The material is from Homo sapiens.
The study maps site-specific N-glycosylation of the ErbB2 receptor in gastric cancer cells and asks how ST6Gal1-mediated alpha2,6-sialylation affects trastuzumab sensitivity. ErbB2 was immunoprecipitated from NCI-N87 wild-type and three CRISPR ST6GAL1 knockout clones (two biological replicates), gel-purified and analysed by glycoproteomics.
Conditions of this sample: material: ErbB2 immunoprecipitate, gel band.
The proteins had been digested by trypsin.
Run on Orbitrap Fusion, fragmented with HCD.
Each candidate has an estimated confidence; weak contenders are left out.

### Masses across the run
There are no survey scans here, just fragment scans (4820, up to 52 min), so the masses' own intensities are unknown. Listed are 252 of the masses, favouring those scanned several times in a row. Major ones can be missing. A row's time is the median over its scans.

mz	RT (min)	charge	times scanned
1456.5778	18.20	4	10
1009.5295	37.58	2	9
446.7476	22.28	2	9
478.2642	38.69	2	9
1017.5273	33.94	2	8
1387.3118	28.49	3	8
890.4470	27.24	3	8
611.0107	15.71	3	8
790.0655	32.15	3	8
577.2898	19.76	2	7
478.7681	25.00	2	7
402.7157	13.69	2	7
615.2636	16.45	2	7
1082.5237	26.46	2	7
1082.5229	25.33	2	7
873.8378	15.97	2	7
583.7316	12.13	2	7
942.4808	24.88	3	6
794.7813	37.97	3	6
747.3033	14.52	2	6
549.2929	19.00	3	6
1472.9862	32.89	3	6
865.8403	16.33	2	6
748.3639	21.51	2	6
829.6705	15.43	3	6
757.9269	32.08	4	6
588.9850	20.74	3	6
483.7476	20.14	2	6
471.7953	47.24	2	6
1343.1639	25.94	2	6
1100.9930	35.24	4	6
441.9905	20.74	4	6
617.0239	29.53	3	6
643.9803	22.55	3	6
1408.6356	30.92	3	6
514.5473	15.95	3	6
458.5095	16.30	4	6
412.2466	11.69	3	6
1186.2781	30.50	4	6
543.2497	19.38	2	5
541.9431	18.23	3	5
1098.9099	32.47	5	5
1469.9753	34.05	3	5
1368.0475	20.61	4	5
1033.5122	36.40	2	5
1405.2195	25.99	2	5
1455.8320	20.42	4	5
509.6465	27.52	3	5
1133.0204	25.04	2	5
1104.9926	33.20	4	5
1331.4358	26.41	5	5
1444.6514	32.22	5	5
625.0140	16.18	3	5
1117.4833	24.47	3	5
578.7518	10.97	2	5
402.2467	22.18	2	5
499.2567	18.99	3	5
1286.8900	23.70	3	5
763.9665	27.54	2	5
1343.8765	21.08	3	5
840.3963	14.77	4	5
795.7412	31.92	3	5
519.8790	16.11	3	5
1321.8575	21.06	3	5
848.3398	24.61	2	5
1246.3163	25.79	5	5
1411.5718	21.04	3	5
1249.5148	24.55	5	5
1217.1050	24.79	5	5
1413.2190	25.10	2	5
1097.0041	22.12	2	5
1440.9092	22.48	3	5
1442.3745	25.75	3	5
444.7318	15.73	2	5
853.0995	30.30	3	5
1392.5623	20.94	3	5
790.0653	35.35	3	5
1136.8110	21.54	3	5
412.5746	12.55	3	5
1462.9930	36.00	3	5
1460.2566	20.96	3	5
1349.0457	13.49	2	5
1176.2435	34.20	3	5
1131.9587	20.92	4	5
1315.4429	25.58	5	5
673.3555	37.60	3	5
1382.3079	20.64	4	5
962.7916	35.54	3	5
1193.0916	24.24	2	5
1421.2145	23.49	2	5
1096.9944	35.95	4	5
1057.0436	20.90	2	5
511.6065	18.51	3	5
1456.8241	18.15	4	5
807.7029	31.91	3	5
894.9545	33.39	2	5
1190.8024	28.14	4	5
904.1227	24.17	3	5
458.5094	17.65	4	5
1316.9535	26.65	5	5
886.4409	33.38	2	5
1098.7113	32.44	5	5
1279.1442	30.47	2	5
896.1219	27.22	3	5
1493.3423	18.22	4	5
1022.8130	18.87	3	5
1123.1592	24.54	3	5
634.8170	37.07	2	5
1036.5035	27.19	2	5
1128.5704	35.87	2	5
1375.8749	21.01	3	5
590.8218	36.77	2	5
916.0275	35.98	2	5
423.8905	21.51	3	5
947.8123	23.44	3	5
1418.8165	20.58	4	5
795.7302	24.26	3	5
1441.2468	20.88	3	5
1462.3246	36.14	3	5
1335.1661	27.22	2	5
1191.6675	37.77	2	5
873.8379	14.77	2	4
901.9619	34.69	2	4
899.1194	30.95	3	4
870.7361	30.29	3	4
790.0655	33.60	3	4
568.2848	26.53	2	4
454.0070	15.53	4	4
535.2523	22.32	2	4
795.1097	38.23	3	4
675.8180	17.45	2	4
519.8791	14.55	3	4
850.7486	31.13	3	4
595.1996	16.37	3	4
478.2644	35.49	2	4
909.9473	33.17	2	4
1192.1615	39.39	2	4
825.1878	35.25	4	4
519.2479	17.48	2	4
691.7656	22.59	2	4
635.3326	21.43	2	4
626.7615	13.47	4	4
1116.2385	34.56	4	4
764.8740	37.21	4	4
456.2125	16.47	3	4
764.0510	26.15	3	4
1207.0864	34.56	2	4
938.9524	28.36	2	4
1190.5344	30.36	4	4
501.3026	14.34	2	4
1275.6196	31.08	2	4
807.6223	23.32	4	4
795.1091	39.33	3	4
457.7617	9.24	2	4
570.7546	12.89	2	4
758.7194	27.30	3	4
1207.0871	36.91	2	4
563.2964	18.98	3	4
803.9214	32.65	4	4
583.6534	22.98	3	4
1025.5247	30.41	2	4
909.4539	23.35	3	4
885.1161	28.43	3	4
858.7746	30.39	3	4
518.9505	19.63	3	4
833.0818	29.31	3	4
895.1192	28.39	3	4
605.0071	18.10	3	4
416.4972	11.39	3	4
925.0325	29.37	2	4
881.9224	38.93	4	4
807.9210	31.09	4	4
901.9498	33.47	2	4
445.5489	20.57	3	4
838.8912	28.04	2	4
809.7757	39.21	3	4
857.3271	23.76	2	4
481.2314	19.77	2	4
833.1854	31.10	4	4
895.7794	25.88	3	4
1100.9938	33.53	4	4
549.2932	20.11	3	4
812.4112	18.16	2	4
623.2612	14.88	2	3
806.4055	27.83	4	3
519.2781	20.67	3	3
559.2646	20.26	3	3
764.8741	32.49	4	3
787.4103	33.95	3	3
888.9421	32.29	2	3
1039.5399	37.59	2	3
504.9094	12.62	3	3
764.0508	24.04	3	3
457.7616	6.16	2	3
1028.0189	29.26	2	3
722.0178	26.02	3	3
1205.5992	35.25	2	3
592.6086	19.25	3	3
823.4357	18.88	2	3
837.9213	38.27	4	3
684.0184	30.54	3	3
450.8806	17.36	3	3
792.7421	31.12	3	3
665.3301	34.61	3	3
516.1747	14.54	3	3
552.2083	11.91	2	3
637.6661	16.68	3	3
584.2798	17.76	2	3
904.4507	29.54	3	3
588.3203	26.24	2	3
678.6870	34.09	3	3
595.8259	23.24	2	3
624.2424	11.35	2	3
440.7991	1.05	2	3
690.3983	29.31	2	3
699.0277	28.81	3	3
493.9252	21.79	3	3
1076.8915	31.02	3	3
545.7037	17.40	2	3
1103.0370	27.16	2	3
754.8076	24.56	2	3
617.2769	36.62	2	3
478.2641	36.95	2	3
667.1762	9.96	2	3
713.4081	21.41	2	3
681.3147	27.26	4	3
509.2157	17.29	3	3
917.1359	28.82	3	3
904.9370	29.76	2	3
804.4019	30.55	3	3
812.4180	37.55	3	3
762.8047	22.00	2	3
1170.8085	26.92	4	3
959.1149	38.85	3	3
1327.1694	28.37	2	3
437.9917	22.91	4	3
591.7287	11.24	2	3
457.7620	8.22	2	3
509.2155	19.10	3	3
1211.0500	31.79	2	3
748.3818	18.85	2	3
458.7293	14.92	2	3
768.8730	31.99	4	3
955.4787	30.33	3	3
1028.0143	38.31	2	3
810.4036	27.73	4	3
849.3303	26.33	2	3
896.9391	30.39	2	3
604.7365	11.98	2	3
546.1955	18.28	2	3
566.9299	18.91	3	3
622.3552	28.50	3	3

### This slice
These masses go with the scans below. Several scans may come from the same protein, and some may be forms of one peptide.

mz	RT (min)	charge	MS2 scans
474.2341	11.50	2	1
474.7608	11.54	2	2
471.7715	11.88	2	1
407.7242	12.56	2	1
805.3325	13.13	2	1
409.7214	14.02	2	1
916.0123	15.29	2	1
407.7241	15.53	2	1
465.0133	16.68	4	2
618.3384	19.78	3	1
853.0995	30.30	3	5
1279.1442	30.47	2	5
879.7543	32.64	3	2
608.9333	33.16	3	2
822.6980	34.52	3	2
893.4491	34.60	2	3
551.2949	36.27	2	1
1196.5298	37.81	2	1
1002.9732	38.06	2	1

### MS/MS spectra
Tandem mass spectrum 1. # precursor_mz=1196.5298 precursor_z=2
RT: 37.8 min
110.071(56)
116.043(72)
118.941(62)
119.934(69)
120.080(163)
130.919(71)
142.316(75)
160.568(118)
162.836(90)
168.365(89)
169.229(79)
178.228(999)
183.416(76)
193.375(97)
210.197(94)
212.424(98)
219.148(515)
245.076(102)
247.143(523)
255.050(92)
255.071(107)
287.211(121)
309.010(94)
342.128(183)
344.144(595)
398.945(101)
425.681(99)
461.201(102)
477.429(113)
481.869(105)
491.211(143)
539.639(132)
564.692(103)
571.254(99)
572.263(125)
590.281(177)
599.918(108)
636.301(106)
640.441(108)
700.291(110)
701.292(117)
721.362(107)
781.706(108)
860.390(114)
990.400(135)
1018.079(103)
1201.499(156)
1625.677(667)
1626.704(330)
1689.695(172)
Peptide matches:
  VFLDDLPEDFSDALDEYNM(ox)K (confidence 0.90)
From: Probable ATP-dependent RNA helicase DDX60 (DDX60, Q8IY21)
Labelled peaks: 120.080 imm(F) | 219.148 a2 | 247.143 b2 | 342.128 int PED | 344.144 int LDD | 491.211 int FLDD | 571.254 y4 | 572.263 b5-H2O | 590.281 b5 | 636.301 y5-CH4SO | 700.291 y5 | 1201.499 y10 | 1689.695 y14

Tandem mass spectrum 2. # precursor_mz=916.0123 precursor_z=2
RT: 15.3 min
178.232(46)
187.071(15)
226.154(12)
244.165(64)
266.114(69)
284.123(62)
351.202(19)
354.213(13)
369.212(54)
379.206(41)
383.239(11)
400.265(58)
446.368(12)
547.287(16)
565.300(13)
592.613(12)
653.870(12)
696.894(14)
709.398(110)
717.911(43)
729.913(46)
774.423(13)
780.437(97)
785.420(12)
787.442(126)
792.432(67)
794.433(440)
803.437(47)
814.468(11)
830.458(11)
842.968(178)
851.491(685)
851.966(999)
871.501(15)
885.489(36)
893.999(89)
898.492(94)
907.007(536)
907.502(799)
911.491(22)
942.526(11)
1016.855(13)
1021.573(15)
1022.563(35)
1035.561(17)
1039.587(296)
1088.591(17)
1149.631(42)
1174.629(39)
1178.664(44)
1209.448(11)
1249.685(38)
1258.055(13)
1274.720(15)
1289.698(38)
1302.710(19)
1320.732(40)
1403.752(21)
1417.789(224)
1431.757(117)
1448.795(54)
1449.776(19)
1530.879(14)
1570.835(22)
Peptide matches:
  EGPLPAARPAGATLERPK (confidence 0.99)
From: Receptor tyrosine-protein kinase erbB-2 (ERBB2, P04626)
Labelled peaks: 187.071 b2 | 226.154 y2-H2O | 244.165 y2 | 266.114 b3-H2O | 284.123 b3 | 383.239 y3-NH3 | 400.265 y3 | 547.287 b6-H2O | 565.300 b6 | 709.398 y14-NH3^2 | 717.911 y14^2 | 774.423 b8-H2O | 785.420 b16-H2O^2 | 792.432 b8 | 794.433 b16^2 | 814.468 y7 | 842.968 b17^2 | 851.491 y17^2 | 871.501 y8 | 907.007 precursor-H2O^2 | 907.502 precursor-NH3^2 | 942.526 y9 | 1021.573 y10-H2O | 1022.563 y10-NH3 | 1039.587 y10 | 1088.591 b12 | 1178.664 y11-NH3 | 1249.685 y12-NH3 | 1274.720 a14 | 1302.710 b14 | 1320.732 y13-NH3 | 1403.752 a15 | 1417.789 y14-NH3 | 1431.757 b15 | 1530.879 y15-NH3 | 1570.835 b16-NH3

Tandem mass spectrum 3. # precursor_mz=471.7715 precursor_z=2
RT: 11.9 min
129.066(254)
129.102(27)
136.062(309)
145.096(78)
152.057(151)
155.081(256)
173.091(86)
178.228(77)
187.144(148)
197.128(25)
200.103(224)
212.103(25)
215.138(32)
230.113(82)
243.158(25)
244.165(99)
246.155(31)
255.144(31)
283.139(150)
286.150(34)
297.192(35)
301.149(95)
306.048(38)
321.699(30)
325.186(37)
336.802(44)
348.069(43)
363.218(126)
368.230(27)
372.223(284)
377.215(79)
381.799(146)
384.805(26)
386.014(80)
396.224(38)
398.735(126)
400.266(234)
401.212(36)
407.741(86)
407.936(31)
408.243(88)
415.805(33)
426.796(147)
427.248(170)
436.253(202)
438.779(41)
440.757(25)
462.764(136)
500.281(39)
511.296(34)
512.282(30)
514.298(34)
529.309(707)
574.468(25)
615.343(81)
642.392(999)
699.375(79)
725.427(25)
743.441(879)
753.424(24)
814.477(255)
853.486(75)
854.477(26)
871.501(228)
Against scan 2, the neutral mass is about 888.48 Da lighter. Recurring here: scan 2's y2, y3, y7 and y8. Moved by the same mass: that scan's b12 to 200.103 (b3 here).
Peptide matches:
  AGATLERPK (confidence 0.99)
From: Receptor tyrosine-protein kinase erbB-2 (ERBB2, P04626)
Labelled peaks: 129.066 b2 | 129.102 y1-H2O | 145.096 int AT-CO | 155.081 int AT-H2O | 173.091 int AT | 187.144 int TL-CO | 197.128 int TL-H2O | 200.103 b3 | 212.103 int GAT-H2O | 215.138 int TL | 230.113 int GAT | 244.165 y2 | 283.139 b4-H2O | 286.150 int ER | 301.149 b4 | 321.699 y5^2 | 363.218 y6-H2O^2 | 372.223 y6^2 | 396.224 b5-H2O | 398.735 y7-H2O^2 | 400.266 y3 | 407.741 y7^2 | 408.243 y7^2+i | 427.248 y8-H2O^2 | 436.253 y8^2 | 462.764 precursor-H2O^2 | 500.281 int TLER | 511.296 y4-H2O | 512.282 y4-NH3 | 529.309 y4 | 642.392 y5 | 699.375 b7 | 725.427 y6-H2O | 743.441 y6 | 814.477 y7 | 853.486 y8-H2O | 854.477 y8-NH3 | 871.501 y8

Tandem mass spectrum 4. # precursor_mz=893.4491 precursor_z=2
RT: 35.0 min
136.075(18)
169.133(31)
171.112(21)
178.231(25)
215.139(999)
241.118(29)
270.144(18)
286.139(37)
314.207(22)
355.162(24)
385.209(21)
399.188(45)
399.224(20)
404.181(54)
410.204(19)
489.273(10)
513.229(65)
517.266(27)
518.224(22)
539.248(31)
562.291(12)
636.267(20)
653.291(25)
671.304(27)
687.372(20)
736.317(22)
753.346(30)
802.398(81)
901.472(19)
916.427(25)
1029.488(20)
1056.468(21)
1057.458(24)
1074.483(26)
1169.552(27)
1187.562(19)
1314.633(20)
Peptide matches:
  GTPTAENPE(me)YLGLDVPV (confidence 0.40)
From: Receptor tyrosine-protein kinase erbB-2 (ERBB2, P04626), if the peptide is right
Labelled peaks: 136.075 imm(Y) | 171.112 int LG | 215.139 y2 | 241.118 int PE(me) | 270.144 int PTA | 286.139 int GLD | 314.207 y3 | 355.162 int NPE(me) | 385.209 int GLDV | 399.188 int PTAE | 399.224 int LGLD | 404.181 int PE(me)Y | 410.204 b5-H2O | 513.229 int PTAEN | 517.266 int PE(me)YL | 518.224 int NPE(me)Y | 539.248 b6-H2O | 653.291 b7-H2O | 671.304 b7 | 687.372 int PE(me)YLGL | 1056.468 b10-H2O | 1057.458 b10-NH3 | 1074.483 b10 | 1169.552 b11-H2O | 1187.562 b11

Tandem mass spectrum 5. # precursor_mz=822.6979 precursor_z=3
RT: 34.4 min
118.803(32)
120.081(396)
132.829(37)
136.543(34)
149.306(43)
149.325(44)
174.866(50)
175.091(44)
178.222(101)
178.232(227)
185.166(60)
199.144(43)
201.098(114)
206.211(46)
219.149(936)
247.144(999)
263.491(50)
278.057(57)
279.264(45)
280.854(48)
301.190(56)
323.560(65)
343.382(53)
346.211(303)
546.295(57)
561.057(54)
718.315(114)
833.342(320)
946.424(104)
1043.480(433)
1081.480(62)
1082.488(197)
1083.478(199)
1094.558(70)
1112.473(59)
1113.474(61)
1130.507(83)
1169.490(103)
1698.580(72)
Peptide matches: unknown

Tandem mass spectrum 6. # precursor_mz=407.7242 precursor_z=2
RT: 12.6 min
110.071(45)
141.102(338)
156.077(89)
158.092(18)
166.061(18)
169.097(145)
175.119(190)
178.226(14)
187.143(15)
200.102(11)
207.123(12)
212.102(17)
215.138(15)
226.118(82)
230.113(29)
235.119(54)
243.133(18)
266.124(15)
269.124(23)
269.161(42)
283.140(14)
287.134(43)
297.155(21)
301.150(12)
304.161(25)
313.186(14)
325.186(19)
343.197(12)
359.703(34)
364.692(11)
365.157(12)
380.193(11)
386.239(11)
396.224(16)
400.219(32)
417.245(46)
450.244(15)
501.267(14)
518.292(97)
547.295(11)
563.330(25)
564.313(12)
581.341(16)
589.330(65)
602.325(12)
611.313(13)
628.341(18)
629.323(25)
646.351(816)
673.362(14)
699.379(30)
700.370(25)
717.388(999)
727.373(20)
Peptide matches:
  PAGATLER (confidence 0.90)
Labelled peaks: 141.102 a2 | 158.092 y1-NH3 | 169.097 b2 | 175.119 y1 | 187.143 int TL-CO | 200.102 int AGA | 212.102 int GAT-H2O | 215.138 int TL | 226.118 b3 | 230.113 int GAT | 243.133 int LE | 269.161 a4 | 287.134 y2-NH3 | 297.155 b4 | 301.150 int AGAT | 304.161 y2 | 343.197 int GATL | 380.193 b5-H2O | 400.219 y3-NH3 | 417.245 y3 | 501.267 y4-NH3 | 518.292 y4 | 589.330 y5 | 628.341 y6-H2O | 629.323 y6-NH3 | 646.351 y6 | 699.379 y7-H2O | 717.388 y7

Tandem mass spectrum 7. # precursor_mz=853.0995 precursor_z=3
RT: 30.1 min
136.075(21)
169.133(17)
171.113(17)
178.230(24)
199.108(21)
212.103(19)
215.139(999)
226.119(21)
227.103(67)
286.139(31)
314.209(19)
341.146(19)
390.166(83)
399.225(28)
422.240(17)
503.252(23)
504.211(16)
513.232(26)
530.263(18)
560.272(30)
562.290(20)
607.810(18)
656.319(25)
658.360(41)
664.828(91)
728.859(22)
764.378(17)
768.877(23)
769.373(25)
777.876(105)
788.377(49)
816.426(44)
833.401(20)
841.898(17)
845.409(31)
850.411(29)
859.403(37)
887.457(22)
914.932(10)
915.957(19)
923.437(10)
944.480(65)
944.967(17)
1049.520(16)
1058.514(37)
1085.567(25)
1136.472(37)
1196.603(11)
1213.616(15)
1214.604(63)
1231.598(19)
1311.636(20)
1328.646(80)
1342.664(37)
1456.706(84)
Peptide matches:
  GAPPSTFKGTPTAENPEYLGLDVPV (confidence 0.90)
From: Receptor tyrosine-protein kinase erbB-2 (ERBB2, P04626)
Labelled peaks: 136.075 imm(Y) | 171.113 int LG | 199.108 int TP | 212.103 int NP | 215.139 y2 | 226.119 b3 | 227.103 int PE | 286.139 int PST | 314.209 y3 | 341.146 int ENP | 390.166 int PEY | 399.225 int LGLD | 503.252 int PEYL | 504.211 int NPEY | 513.232 int PTAEN | 530.263 int PPSTF | 560.272 int PEYLG | 658.360 int PPSTFK | 728.859 b15^2 | 768.877 b16-NH3^2 | 769.373 b16-NH3^2+i | 833.401 b17-NH3^2 | 841.898 b17^2 | 914.932 b18-NH3^2 | 923.437 b18^2 | 944.480 b10 | 1196.603 b13-NH3 | 1213.616 b13 | 1342.664 b14 | 1456.706 b15

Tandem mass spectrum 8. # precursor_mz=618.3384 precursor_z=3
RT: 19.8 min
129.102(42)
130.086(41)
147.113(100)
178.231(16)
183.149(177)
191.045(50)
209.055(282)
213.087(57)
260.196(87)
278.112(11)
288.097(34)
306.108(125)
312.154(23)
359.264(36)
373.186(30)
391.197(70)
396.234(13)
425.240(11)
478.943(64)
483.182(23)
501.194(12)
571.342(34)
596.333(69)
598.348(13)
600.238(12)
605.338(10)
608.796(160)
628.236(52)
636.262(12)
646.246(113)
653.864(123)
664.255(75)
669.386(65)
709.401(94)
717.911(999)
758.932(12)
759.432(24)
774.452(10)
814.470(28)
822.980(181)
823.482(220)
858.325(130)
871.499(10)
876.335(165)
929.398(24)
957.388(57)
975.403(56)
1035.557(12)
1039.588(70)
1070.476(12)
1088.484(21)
Compared with scan 2, the neutral mass is about 21.98 Da heavier. The peaks in common include scan 2's y7, y8, y10 and y14^2. Shifted by that mass: that scan's b2 to 209.055, b3 to 306.108.
Peptide matches:
  EGPLPAARPAGATLERPK plus a sodium ion in place of a proton (+21.982 Da), site not determined (confidence 0.90)
From: Receptor tyrosine-protein kinase erbB-2 (ERBB2, P04626)
Labelled peaks: 129.102 y1-H2O | 130.086 y1-NH3 | 147.113 y1 | 191.045 b2-H2O | 209.055 b2 | 278.112 a3 | 288.097 b3-H2O | 306.108 b3 | 396.234 int PAAR | 598.348 y11^2 | 669.386 y13^2 | 709.401 y14-NH3^2 | 717.911 y14^2 | 774.452 y15^2 | 814.470 y7 | 822.980 y16^2 | 823.482 y16^2+i | 871.499 y8 | 1039.588 y10

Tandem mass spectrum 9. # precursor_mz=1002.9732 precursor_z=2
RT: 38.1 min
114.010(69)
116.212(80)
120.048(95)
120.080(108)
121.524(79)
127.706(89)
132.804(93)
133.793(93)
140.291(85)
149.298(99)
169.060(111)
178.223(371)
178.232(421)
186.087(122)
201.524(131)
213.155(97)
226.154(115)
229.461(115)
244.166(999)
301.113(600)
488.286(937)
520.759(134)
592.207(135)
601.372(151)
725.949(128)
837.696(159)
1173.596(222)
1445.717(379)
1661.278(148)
Peptide matches:
  GQDLM(ox)GDVYFFDIPFPK (confidence 0.90)
From: Probable ATP-dependent RNA helicase DDX60 (DDX60, Q8IY21)
Labelled peaks: 120.080 imm(F) | 169.060 b2-NH3 | 186.087 b2 | 226.154 y2-H2O | 244.166 y2 | 301.113 b3 | 488.286 y4 | 601.372 y5 | 1173.596 y9

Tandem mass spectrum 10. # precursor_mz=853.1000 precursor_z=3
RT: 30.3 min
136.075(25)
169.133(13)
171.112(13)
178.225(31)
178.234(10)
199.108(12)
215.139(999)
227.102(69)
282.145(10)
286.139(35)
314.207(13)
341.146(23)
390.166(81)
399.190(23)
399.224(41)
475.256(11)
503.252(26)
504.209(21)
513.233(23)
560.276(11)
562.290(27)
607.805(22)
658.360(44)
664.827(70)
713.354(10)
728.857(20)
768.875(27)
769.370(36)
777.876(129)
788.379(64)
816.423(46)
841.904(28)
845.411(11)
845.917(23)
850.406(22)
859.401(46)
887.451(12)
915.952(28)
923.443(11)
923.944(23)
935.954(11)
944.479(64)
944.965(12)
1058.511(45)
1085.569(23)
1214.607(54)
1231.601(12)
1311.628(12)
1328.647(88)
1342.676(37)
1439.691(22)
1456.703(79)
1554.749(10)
Same precursor as scan 7 and at about the same time. Recurring here: scan 7's b10, b15, b15^2, b17^2, b18^2, y2 and y3.
Peptide matches:
  GAPPSTFKGTPTAENPEYLGLDVPV (confidence 0.90)
From: Receptor tyrosine-protein kinase erbB-2 (ERBB2, P04626)
Labelled peaks: 136.075 imm(Y) | 171.112 int LG | 199.108 int TP | 215.139 y2 | 227.102 int PE | 282.145 int PPS | 286.139 int PST | 314.207 y3 | 341.146 int ENP | 390.166 int PEY | 399.190 int PTAE | 399.224 int LGLD | 503.252 int PEYL | 504.209 int NPEY | 513.233 int PTAEN | 658.360 int PPSTFK | 728.857 b15^2 | 768.875 b16-NH3^2 | 769.370 b16-NH3^2+i | 841.904 b17^2 | 923.443 b18^2 | 923.944 b18^2+i | 944.479 b10 | 1439.691 b15-NH3 | 1456.703 b15

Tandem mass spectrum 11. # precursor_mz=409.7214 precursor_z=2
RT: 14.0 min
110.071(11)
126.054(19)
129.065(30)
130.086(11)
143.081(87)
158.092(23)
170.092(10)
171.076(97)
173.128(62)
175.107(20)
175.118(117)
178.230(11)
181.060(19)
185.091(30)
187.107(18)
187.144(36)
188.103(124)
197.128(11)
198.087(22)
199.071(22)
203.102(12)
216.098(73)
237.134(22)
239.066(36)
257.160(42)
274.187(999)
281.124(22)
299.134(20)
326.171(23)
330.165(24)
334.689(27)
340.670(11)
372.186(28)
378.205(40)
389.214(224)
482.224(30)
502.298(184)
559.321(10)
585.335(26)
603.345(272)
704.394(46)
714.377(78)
Peptide matches:
  NTTIDVR (confidence 0.99)
From: Probable ATP-dependent RNA helicase DDX60 (DDX60, Q8IY21)
Labelled peaks: 158.092 y1-NH3 | 175.107 int TT-CO | 175.118 y1 | 185.091 int TT-H2O | 188.103 a2 | 198.087 b2-H2O | 199.071 b2-NH3 | 203.102 int TT | 216.098 b2 | 257.160 y2-NH3 | 274.187 y2 | 299.134 b3-H2O | 330.165 int TID | 372.186 y3-NH3 | 389.214 y3 | 502.298 y4 | 585.335 y5-H2O | 603.345 y5 | 704.394 y6

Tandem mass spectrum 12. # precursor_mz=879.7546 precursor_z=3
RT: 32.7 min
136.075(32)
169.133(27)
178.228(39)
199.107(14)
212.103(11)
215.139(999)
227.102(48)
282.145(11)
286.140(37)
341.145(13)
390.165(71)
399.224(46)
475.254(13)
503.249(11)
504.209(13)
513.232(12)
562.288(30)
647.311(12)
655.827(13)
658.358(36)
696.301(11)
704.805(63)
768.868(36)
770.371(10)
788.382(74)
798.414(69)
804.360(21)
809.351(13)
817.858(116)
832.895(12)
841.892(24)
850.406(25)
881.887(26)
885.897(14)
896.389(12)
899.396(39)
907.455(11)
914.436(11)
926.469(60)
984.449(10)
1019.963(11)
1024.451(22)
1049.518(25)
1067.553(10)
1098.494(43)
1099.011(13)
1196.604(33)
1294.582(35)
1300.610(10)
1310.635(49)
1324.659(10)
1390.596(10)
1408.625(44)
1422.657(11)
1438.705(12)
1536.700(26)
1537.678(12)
Peptide matches:
  GAPPSTFKGT(ph)PTAENPEYLGLDVPV (confidence 0.45)
  GAPPS(ph)TFKGTPTAENPEYLGLDVPV (confidence 0.25)
  GAPPST(ph)FKGTPTAENPEYLGLDVPV (confidence 0.10)
From: Receptor tyrosine-protein kinase erbB-2 (ERBB2, P04626)
Labelled peaks (first sequence): 136.075 imm(Y) | 199.107 int PT | 212.103 int NP | 215.139 y2 | 227.102 int PE | 282.145 int PPS | 286.140 int PST | 341.145 int ENP | 390.165 int PEY | 399.224 int LGLD | 503.249 int PEYL | 504.209 b10-NH3^2 | 513.232 int PTAEN | 658.358 int PPSTFK | 832.895 b17-H3PO4^2 | 881.887 b17^2 | 914.436 b18-H3PO4^2 | 926.469 b10-H3PO4 | 1019.963 b19^2 | 1024.451 b10 | 1324.659 b14-H3PO4 | 1438.705 b15-H3PO4

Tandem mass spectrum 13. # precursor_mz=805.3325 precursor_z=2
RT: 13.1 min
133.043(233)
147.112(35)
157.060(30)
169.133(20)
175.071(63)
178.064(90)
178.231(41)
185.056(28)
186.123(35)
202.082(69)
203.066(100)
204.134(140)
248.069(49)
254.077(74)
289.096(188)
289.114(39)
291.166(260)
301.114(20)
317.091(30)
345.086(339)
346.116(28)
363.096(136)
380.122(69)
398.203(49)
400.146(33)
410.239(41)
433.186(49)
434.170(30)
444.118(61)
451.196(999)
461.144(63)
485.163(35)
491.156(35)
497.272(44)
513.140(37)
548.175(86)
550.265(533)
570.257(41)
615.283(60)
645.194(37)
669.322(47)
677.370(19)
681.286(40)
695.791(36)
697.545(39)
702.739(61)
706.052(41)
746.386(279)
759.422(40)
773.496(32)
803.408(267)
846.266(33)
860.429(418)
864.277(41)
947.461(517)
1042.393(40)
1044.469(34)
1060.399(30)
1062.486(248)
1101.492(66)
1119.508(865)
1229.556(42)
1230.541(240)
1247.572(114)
Peptide matches:
  DSC(cam)QGDSGGPVVC(cam)SGK (confidence 0.99)
From: Serine protease 1 (PRSS1, P00760, Bos taurus), a common contaminant
Labelled peaks: 133.043 imm(C(cam)) | 147.112 y1 | 175.071 a2 | 185.056 b2-H2O | 186.123 y2-H2O | 202.082 int SGG | 203.066 b2 | 204.134 y2 | 248.069 int SC(cam) | 289.096 int C(cam)Q | 291.166 y3 | 301.114 int QGD | 345.086 b3-H2O | 346.116 int C(cam)QG | 363.096 b3 | 433.186 y4-H2O | 434.170 y4-NH3 | 451.196 y4 | 461.144 int C(cam)QGD | 491.156 b4 | 548.175 b5 | 550.265 y5 | 615.283 y13-H2O^2 | 645.194 b6-H2O | 695.791 y14-NH3^2 | 746.386 y7 | 803.408 y8 | 846.266 b9-H2O | 860.429 y9 | 864.277 b9 | 947.461 y10 | 1042.393 b11-H2O | 1044.469 y11-H2O | 1060.399 b11 | 1062.486 y11 | 1101.492 y12-H2O | 1119.508 y12 | 1229.556 y13-H2O | 1230.541 y13-NH3 | 1247.572 y13

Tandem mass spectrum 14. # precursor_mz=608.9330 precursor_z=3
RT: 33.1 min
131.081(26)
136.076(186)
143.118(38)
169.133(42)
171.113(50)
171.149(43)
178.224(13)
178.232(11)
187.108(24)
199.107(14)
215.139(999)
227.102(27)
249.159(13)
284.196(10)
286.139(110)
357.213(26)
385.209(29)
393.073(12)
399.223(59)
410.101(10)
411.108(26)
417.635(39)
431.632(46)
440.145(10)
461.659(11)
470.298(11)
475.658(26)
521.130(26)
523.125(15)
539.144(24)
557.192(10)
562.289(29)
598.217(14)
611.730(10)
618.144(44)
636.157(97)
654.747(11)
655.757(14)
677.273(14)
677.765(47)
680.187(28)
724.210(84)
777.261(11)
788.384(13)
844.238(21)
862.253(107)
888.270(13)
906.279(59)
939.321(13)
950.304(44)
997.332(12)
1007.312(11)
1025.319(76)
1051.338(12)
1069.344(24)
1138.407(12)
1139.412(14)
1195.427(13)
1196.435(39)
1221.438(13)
Peptide matches:
  GTPTAENPEYLGLDVPV + an iron(III) ion in place of three protons (+52.911 Da) (site open) (confidence 0.40)
From: Receptor tyrosine-protein kinase erbB-2 (ERBB2, P04626), if the peptide is right
Labelled peaks: 131.081 a2 | 136.076 imm(Y) | 143.118 int LG-CO | 171.113 int LG | 199.107 int TP | 215.139 y2 | 227.102 int PE | 284.196 int LGL | 286.139 int GLD | 385.209 int GLDV | 399.223 int LGLD | 724.210 b7 | 950.304 b9

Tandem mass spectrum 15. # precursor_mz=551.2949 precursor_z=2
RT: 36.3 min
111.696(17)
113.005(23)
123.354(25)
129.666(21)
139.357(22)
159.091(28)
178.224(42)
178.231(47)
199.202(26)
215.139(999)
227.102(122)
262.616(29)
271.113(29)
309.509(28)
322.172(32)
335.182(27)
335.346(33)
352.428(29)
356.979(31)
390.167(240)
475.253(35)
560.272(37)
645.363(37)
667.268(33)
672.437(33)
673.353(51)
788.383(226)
Peptide matches:
  PEYLGLDVPV (confidence 0.99)
From: Receptor tyrosine-protein kinase erbB-2 (ERBB2, P04626)
Labelled peaks: 215.139 y2 | 227.102 b2 | 390.167 b3 | 560.272 b5 | 645.363 a6 | 673.353 b6 | 788.383 b7

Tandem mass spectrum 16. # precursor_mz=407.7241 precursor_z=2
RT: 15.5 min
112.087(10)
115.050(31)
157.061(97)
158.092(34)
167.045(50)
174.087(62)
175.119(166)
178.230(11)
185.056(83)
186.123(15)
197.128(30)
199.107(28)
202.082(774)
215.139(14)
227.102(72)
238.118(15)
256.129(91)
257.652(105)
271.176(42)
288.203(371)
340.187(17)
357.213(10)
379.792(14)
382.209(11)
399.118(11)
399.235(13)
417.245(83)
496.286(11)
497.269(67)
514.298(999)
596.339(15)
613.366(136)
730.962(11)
Peptide matches:
  SNVPELR (confidence 0.99)
From: Probable ATP-dependent RNA helicase DDX60 (DDX60, Q8IY21)
Labelled peaks: 112.087 imm(R-NH3) | 158.092 y1-NH3 | 174.087 a2 | 175.119 y1 | 185.056 b2-NH3 | 197.128 int VP | 199.107 int PE-CO | 202.082 b2 | 227.102 int PE | 257.652 y4^2 | 271.176 y2-NH3 | 288.203 y2 | 340.187 int PEL | 399.235 y3-H2O | 417.245 y3 | 496.286 y4-H2O | 497.269 y4-NH3 | 514.298 y4 | 596.339 y5-NH3 | 613.366 y5

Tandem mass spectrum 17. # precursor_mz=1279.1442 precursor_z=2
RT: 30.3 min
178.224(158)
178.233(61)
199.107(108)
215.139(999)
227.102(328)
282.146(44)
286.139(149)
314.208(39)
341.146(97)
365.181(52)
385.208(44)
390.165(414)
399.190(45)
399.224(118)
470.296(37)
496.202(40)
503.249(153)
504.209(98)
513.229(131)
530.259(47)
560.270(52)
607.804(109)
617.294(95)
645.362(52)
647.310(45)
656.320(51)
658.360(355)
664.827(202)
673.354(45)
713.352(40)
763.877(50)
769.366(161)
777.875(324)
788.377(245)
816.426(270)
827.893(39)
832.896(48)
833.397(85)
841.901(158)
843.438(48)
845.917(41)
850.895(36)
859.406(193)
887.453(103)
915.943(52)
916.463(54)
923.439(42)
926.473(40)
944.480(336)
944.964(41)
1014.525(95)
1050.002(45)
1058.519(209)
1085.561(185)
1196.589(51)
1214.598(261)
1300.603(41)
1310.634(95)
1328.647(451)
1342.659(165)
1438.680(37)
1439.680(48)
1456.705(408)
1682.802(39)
The same neutral mass as scan 7, at another charge and at about the same time. Recurring here: scan 7's b10, b14, b15, b17^2, b18^2, y2 and y3.
Peptide matches:
  GAPPSTFKGTPTAENPEYLGLDVPV (confidence 0.90)
From: Receptor tyrosine-protein kinase erbB-2 (ERBB2, P04626)
Labelled peaks: 215.139 y2 | 282.146 int PPS | 286.139 int PST | 314.208 y3 | 341.146 int ENP | 385.208 int GLDV | 390.165 int PEY | 399.190 int PTAE | 399.224 int LGLD | 503.249 int PEYL | 504.209 int NPEY | 513.229 int PTAEN | 530.259 int PPSTF | 560.270 int PEYLG | 658.360 int PPSTFK | 673.354 int PEYLGL | 832.896 b17-H2O^2 | 833.397 b17-NH3^2 | 841.901 b17^2 | 843.438 b9 | 923.439 b18^2 | 926.473 b10-H2O | 944.480 b10 | 1196.589 b13-NH3 | 1342.659 b14 | 1438.680 b15-H2O | 1439.680 b15-NH3 | 1456.705 b15 | 1682.802 b17

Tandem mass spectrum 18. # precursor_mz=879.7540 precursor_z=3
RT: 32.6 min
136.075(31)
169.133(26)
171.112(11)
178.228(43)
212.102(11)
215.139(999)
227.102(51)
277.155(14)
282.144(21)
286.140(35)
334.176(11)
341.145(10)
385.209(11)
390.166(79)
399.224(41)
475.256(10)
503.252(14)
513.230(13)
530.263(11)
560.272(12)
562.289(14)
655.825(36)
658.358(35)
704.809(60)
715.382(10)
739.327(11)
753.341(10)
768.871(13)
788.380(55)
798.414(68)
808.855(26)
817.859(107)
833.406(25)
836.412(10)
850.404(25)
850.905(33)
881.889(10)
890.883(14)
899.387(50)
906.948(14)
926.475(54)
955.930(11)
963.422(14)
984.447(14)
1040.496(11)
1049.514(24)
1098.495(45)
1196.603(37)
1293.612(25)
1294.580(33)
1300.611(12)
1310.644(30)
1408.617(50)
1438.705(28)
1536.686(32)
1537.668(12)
Relative to scan 10, this peptide measures about 79.96 Da heavier. Recurring here: scan 10's y2. Moved by the same mass, divided by the ion's charge: scan 10's b15 to 1536.686, b17^2 to 881.889, b18^2 to 963.422.
Peptide matches:
  GAPPSTFKGT(ph)PTAENPEYLGLDVPV (confidence 0.50)
  GAPPS(ph)TFKGTPTAENPEYLGLDVPV (confidence 0.20)
  GAPPST(ph)FKGTPTAENPEYLGLDVPV (confidence 0.05)
  GAPPSTFKGTPT(ph)AENPEYLGLDVPV (confidence 0.05)
From: Receptor tyrosine-protein kinase erbB-2 (ERBB2, P04626)
Labelled peaks (first sequence): 136.075 imm(Y) | 171.112 int LG | 212.102 int NP | 215.139 y2 | 227.102 int PE | 277.155 int YL | 282.144 int PPS | 286.140 int PST | 334.176 int YLG | 341.145 int ENP | 385.209 int GLDV | 390.166 int PEY | 399.224 int LGLD | 503.252 int PEYL | 513.230 int PTAEN | 530.263 int PPSTF | 560.272 int PEYLG | 658.358 int PPSTFK | 808.855 b16-NH3^2 | 881.889 b17^2 | 926.475 b10-H3PO4 | 963.422 b18^2 | 1293.612 b13 | 1438.705 b15-H3PO4 | 1536.686 b15

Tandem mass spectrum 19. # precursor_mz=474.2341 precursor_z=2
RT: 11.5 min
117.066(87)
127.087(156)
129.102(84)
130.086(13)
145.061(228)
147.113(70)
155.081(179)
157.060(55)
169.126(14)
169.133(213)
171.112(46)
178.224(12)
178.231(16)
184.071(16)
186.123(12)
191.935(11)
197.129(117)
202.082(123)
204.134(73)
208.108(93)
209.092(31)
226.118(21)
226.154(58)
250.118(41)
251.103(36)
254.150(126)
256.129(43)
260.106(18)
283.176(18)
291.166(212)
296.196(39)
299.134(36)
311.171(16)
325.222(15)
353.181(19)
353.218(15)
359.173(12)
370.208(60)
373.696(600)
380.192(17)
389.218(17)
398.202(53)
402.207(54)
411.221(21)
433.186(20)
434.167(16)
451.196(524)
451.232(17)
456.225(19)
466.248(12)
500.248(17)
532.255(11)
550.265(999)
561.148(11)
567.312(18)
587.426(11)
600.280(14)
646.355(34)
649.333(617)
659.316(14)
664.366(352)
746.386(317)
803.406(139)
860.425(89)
Relative to scan 13, the neutral mass is about 662.20 Da lighter. The peaks in common include scan 13's y1, y2, y3, y4, y5, y7, y8 and y9. Moved by the same mass: scan 13's b9 to 202.082 (b3 here), b11 to 398.202 (b5 here).
Peptide matches:
  SGGPVVC(cam)SGK (confidence 0.99)
From: Serine protease 1 (PRSS1, P00760, Bos taurus), a common contaminant
Labelled peaks: 117.066 a2 | 127.087 int GP-CO | 129.102 y1-H2O | 130.086 y1-NH3 | 145.061 b2 | 147.113 y1 | 155.081 int GP | 169.133 int PV-CO | 184.071 b3-H2O | 186.123 y2-H2O | 197.129 int PV | 202.082 b3 | 204.134 y2 | 254.150 int GPV | 260.106 int VC(cam) | 291.166 y3 | 296.196 int PVV | 299.134 b4 | 311.171 int GGPV | 353.218 int GPVV | 359.173 int VVC(cam) | 370.208 a5 | 373.696 y7^2 | 380.192 b5-H2O | 398.202 b5 | 402.207 y8^2 | 433.186 y4-H2O | 434.167 y4-NH3 | 451.196 y4 | 456.225 int PVVC(cam) | 532.255 y5-H2O | 550.265 y5 | 600.280 int PVVC(cam)SG | 649.333 y6 | 746.386 y7 | 803.406 y8 | 860.425 y9

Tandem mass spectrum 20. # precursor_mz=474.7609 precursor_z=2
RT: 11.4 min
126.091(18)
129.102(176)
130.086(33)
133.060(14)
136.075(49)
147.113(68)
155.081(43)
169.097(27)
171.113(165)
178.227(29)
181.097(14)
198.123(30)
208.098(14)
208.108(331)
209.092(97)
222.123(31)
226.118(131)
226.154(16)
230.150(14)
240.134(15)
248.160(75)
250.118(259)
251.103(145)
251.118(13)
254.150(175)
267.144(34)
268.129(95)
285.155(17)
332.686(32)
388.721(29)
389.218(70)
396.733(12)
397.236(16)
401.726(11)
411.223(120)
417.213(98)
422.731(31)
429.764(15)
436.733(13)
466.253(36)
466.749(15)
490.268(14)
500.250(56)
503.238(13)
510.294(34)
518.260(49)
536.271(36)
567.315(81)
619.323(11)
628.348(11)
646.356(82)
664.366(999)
Peptide matches:
  NK(ac)PGVYTK (confidence 0.70)
  (ac)-NKPGVYTK (confidence 0.30)
From: Serine protease 1 (PRSS1, P00760, Bos taurus) (or a close relative), a common contaminant
Labelled peaks (first sequence): 126.091 imm(K(ac)-NH3) | 129.102 y1-H2O | 130.086 y1-NH3 | 136.075 imm(Y) | 147.113 y1 | 155.081 int PG | 230.150 y2-H2O | 248.160 y2 | 254.150 int PGV | 267.144 b2-H2O | 268.129 b2-NH3 | 285.155 b2 | 332.686 y6^2 | 411.223 y3 | 417.213 int PGVY | 466.253 precursor-NH3^2 | 510.294 y4 | 518.260 int PGVYT | 567.315 y5 | 646.356 y6-H2O | 664.366 y6

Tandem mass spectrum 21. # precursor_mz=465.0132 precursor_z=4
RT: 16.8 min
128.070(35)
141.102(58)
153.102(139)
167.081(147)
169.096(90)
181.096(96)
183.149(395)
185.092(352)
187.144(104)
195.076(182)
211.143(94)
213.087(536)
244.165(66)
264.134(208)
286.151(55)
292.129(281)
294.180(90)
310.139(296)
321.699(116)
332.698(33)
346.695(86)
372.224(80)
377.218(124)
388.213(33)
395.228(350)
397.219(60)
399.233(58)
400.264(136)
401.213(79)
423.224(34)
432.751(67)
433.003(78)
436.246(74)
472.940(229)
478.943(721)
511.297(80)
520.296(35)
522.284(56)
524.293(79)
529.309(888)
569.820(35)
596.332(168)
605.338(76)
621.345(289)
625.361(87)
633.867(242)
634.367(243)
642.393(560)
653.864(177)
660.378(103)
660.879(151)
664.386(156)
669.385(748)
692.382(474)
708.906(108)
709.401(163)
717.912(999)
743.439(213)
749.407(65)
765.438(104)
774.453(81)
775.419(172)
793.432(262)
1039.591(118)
Relative to scan 2, this peptide measures about 26.01 Da heavier. Shared peaks include scan 2's y2, y3, y10 and y14^2. Moved by the same mass: scan 2's b2 to 213.087, b3 to 310.139.
Peptide matches:
  (+26)-EGPLPAARPAGATLERPK (confidence 0.70)
From: Receptor tyrosine-protein kinase erbB-2 (ERBB2, P04626), if the peptide is right
Labelled peaks: 128.070 a1 | 141.102 int PA-CO | 169.096 int PA | 183.149 int PL-CO | 185.092 a2 | 195.076 b2-H2O | 211.143 int PL | 213.087 b2 | 244.165 y2 | 286.151 int ER | 292.129 b3-H2O | 310.139 b3 | 321.699 y5^2 | 372.224 y6^2 | 395.228 a4 | 399.233 y11^3 | 400.264 y3 | 401.213 b8-NH3^2 | 423.224 b4 | 478.943 y14^3 | 511.297 y4-H2O | 520.296 y10^2 | 522.284 b11^2 | 529.309 y4 | 625.361 y5-NH3 | 633.867 y12^2 | 634.367 y12^2+i | 642.393 y5 | 660.378 y13-H2O^2 | 660.879 y13-H2O^2+i | 669.385 y13^2 | 708.906 y14-H2O^2 | 709.401 y14-NH3^2 | 717.912 y14^2 | 743.439 y6 | 774.453 y15^2 | 1039.591 y10

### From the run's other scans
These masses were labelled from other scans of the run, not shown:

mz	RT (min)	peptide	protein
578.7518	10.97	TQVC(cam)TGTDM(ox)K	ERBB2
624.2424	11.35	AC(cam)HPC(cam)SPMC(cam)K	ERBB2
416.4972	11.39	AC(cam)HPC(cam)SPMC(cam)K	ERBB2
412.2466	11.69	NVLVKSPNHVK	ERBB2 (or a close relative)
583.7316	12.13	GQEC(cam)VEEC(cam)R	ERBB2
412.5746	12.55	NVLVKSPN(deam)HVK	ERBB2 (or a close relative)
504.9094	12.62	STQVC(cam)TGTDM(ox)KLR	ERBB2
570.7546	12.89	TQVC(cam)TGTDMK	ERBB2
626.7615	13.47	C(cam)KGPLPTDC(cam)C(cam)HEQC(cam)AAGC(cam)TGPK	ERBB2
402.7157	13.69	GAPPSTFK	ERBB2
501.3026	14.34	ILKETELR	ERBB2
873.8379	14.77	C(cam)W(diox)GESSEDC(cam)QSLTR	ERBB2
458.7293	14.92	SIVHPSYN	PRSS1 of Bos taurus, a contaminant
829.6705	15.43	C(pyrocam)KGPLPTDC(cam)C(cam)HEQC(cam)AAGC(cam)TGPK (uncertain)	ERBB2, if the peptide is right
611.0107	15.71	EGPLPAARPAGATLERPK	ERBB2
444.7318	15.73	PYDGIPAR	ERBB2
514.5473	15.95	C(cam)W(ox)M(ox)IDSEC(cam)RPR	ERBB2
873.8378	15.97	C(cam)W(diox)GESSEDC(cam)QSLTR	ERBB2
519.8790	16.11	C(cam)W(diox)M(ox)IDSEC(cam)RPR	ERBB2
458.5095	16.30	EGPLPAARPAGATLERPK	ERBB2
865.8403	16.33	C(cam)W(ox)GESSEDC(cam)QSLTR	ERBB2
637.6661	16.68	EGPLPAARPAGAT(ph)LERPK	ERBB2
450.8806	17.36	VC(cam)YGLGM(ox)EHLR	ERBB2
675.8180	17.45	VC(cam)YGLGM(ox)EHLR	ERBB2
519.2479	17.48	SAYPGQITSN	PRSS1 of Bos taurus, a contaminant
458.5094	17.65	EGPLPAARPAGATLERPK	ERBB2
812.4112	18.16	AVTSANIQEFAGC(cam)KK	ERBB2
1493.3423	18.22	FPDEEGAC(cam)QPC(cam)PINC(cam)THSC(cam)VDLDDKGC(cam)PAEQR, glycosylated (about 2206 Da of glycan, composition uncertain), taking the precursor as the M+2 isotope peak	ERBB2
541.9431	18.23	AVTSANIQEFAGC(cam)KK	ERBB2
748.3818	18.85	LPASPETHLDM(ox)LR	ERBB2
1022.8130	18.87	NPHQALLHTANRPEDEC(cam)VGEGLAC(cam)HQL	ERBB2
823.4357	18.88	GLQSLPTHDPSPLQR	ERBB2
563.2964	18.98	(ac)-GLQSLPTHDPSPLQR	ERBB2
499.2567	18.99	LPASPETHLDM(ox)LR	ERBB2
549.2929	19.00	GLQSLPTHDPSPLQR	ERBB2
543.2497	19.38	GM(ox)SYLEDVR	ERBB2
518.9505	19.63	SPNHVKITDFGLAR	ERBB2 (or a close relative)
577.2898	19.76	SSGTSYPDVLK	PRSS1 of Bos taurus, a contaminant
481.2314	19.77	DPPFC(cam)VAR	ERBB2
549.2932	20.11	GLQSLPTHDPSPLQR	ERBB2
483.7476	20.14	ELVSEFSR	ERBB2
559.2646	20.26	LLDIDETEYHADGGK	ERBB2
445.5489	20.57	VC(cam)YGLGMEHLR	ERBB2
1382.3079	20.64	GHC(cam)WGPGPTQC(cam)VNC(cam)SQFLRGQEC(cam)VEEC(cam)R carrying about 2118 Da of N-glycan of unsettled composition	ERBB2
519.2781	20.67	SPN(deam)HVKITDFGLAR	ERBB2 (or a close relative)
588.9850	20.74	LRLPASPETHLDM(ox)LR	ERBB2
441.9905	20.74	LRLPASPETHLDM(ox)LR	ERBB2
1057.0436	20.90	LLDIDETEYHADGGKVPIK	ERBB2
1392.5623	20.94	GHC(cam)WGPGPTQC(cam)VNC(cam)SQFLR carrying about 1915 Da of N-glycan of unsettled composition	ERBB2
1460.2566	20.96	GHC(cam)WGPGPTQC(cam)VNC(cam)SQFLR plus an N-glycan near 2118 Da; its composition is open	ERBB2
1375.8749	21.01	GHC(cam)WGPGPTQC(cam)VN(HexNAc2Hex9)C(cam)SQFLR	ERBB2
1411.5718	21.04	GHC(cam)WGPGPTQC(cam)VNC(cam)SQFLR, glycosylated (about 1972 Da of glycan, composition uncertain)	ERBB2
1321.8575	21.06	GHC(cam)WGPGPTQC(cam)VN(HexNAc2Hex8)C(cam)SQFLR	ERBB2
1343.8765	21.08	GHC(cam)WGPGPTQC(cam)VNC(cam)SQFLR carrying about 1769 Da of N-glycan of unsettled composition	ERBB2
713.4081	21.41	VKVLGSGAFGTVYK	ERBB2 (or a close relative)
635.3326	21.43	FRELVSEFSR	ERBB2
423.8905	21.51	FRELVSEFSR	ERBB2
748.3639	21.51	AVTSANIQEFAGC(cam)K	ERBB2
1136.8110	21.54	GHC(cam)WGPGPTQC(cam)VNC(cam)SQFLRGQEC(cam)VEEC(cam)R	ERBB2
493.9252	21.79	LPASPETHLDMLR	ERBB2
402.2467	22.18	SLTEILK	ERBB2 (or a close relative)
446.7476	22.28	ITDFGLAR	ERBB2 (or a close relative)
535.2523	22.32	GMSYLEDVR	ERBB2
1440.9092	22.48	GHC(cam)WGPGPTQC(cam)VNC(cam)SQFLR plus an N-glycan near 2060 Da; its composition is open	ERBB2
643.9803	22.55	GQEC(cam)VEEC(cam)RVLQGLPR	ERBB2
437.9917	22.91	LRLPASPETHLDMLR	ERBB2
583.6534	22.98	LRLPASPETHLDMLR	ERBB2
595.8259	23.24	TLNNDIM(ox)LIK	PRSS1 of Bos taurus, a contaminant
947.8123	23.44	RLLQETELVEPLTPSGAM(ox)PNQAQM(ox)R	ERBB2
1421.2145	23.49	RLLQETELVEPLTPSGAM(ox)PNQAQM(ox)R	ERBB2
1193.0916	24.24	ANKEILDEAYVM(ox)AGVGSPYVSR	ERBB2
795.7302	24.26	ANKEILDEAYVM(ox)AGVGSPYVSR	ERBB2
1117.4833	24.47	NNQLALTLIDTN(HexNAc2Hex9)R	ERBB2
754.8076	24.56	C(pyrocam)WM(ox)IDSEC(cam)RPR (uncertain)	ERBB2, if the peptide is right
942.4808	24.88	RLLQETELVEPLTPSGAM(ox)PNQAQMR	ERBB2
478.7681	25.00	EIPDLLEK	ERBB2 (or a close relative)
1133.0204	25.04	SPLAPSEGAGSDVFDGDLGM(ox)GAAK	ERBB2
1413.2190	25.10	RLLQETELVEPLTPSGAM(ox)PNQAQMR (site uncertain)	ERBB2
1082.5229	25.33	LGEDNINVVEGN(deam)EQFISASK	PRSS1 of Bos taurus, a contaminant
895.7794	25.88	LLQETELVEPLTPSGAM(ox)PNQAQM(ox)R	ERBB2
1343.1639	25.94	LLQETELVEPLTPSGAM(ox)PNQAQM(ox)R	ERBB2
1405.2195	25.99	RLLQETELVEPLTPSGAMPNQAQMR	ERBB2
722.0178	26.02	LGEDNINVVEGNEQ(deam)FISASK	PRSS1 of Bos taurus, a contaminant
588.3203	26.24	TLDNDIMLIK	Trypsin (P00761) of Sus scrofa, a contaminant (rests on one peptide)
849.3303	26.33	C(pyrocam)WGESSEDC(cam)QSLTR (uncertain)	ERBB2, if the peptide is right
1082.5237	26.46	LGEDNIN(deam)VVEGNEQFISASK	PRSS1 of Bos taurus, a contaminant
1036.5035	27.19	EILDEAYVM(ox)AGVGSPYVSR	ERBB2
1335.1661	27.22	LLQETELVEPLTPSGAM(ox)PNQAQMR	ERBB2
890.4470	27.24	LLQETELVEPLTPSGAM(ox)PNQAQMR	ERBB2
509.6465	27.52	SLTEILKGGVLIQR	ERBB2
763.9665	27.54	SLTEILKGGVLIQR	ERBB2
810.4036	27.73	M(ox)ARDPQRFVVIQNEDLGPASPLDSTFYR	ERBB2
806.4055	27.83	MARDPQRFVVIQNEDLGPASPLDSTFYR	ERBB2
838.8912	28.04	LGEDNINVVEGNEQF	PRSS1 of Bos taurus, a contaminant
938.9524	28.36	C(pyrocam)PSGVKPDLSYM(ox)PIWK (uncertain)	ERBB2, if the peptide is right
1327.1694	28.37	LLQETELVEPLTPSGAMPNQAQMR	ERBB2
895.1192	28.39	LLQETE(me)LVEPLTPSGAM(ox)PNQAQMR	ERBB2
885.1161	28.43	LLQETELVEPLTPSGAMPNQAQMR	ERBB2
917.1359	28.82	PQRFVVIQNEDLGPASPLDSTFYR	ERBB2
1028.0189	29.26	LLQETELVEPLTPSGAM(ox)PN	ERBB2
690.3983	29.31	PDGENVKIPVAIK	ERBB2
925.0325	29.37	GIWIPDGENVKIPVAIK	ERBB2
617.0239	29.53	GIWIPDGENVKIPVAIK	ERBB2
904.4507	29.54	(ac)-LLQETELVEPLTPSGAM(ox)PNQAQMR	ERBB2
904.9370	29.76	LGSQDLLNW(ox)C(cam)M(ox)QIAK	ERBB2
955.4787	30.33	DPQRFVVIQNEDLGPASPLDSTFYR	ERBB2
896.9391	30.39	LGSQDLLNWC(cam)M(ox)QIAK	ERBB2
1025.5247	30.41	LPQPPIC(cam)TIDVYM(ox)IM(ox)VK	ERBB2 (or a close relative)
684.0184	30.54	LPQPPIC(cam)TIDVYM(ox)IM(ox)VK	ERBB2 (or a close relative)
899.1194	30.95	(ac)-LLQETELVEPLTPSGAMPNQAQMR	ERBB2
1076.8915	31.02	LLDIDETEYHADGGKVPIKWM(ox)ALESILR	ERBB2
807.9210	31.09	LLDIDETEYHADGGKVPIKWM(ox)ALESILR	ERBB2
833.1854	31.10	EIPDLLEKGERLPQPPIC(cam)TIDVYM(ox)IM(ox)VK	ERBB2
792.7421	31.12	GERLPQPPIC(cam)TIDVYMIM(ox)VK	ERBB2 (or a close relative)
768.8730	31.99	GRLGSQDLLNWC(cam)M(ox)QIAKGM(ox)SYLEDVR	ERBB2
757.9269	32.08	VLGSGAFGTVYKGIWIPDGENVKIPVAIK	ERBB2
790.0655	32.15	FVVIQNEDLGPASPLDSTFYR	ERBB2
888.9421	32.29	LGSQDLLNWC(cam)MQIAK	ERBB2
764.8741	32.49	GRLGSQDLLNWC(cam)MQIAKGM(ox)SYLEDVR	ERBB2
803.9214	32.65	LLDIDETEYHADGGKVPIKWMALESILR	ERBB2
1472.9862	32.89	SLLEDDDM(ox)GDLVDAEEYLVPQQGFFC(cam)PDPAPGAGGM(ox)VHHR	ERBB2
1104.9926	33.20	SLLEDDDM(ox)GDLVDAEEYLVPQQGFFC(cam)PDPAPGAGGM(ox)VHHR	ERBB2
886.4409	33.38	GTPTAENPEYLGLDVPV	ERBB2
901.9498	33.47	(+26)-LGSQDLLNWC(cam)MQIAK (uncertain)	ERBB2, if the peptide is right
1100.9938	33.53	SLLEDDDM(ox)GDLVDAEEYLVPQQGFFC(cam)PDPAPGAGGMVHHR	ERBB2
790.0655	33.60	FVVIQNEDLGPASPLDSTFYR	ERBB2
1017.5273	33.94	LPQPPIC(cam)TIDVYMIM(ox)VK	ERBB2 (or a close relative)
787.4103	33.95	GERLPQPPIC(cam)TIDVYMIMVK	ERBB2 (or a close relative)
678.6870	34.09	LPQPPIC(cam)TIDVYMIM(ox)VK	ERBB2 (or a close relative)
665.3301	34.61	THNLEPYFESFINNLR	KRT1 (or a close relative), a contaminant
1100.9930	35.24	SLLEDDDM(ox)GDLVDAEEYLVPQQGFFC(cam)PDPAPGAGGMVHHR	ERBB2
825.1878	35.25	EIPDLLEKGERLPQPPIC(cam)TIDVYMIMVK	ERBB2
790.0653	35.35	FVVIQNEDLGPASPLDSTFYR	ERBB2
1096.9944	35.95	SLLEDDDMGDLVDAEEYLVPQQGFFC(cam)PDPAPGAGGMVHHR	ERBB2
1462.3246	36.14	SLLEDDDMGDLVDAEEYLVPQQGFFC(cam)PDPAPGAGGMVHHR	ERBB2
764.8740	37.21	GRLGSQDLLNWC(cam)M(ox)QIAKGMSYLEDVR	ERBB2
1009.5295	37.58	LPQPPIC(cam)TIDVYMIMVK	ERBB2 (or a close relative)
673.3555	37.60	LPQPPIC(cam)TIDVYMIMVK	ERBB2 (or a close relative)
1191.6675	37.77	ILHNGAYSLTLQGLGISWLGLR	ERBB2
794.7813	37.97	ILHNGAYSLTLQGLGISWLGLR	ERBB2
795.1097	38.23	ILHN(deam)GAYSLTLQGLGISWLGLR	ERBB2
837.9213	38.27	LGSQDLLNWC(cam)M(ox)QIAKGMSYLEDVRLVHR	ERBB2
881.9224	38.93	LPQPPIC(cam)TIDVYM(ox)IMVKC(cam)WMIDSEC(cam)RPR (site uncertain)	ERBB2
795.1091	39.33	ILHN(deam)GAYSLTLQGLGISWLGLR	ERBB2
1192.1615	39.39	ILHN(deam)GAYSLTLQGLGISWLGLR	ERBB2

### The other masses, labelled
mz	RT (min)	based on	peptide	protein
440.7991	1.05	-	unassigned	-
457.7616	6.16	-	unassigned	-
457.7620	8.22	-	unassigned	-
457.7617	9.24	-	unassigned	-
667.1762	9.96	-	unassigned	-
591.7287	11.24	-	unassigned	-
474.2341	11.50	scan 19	SGGPVVC(cam)SGK	PRSS1 of Bos taurus, a contaminant
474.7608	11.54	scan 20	NK(ac)PGVYTK (site uncertain)	PRSS1 of Bos taurus (or a close relative), a contaminant
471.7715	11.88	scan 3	AGATLERPK	ERBB2
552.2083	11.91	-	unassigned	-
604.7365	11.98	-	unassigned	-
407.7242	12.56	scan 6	PAGATLER	-
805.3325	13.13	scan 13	DSC(cam)QGDSGGPVVC(cam)SGK	PRSS1 of Bos taurus, a contaminant
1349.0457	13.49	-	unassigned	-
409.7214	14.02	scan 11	NTTIDVR	DDX60
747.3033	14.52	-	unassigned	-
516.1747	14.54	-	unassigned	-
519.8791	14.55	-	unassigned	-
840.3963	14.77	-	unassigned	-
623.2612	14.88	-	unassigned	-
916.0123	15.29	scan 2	EGPLPAARPAGATLERPK	ERBB2
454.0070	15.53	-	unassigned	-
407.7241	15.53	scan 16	SNVPELR	DDX60
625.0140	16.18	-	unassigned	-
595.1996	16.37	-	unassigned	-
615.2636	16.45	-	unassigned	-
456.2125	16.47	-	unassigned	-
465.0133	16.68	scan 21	(+26)-EGPLPAARPAGATLERPK (uncertain)	ERBB2, if the peptide is right
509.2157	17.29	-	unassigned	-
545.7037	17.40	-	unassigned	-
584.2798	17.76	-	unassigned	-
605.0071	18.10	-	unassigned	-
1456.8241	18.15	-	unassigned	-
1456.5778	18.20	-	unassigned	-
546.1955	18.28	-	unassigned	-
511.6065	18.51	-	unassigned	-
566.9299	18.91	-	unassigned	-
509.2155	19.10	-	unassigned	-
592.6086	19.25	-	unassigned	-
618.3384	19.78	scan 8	EGPLPAARPAGATLERPK, carrying a sodium ion in place of a proton (+21.982 Da) at an undetermined site	ERBB2
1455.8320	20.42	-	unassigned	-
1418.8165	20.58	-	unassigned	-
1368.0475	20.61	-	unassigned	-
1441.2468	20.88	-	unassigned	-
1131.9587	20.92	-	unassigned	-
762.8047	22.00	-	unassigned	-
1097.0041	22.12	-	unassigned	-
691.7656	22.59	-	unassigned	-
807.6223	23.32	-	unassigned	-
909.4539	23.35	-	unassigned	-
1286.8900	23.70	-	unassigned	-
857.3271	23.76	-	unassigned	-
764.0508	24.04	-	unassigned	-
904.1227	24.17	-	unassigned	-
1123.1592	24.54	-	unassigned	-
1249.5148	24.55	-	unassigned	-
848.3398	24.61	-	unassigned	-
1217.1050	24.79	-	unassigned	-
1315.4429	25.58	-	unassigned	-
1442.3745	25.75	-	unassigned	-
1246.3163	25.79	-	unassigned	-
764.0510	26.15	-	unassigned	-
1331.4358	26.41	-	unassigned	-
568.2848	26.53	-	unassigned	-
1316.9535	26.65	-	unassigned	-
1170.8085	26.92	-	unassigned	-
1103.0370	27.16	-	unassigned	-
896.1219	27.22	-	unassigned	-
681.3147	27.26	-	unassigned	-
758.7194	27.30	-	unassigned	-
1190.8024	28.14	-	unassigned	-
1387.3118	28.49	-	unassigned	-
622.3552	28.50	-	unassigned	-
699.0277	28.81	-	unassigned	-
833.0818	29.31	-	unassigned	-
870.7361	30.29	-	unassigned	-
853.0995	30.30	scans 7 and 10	GAPPSTFKGTPTAENPEYLGLDVPV	ERBB2
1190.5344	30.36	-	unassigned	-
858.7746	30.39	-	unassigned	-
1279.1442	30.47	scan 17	GAPPSTFKGTPTAENPEYLGLDVPV	ERBB2
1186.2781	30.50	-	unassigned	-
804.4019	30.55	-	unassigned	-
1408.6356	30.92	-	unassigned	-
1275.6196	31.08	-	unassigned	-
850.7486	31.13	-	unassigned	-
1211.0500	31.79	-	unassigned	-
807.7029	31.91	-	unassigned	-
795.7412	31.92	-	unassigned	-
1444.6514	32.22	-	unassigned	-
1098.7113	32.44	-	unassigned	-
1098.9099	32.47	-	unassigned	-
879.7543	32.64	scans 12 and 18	GAPPSTFKGT(ph)PTAENPEYLGLDVPV (site uncertain)	ERBB2
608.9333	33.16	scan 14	GTPTAENPEYLGLDVPV with an iron(III) ion in place of three protons (+52.911 Da); the site is not settled (only a guess)	ERBB2, if the peptide is right
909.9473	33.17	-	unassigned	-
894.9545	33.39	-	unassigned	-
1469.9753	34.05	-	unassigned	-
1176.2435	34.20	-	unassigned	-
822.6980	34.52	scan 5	unassigned	-
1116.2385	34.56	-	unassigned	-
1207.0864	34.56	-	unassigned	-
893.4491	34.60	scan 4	GTPTAENPE(me)YLGLDVPV (only a guess)	ERBB2, if the peptide is right
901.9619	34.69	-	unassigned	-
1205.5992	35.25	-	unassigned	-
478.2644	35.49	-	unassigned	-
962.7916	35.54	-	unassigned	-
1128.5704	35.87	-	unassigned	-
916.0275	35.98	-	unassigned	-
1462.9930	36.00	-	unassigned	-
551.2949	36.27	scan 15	PEYLGLDVPV	ERBB2
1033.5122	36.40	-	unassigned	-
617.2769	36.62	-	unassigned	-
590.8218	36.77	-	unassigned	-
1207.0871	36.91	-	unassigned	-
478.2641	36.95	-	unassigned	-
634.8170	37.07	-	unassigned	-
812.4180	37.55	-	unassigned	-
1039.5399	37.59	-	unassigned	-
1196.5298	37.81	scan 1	VFLDDLPEDFSDALDEYNM(ox)K	DDX60
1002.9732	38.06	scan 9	GQDLM(ox)GDVYFFDIPFPK	DDX60
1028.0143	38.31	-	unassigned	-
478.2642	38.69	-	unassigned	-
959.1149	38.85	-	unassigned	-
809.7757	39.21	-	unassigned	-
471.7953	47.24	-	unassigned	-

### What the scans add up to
- Scans 1, 9, 11 and 16: 4 peptides of Probable ATP-dependent RNA helicase DDX60 (DDX60, Q8IY21). These scans cover residues 114-120, 1330-1346, 1353-1359 and 1512-1531 of its 1712 residues.
- Scans 2, 3, 7, 8, 10, 12, 15, 17 and 18: 4 peptides of Receptor tyrosine-protein kinase erbB-2 (ERBB2, P04626). These scans cover residues 1154-1171 and 1231-1255 of its 1255 residues. Scans 4, 14 and 21 may belong here too.
- Scans 13, 19 and 20: 3 peptides of Serine protease 1 (PRSS1, P00760, Bos taurus), a common contaminant. These scans cover residues 194-209 and 224-231 of its 246 residues. 1 of the peptides could also come from a close relative.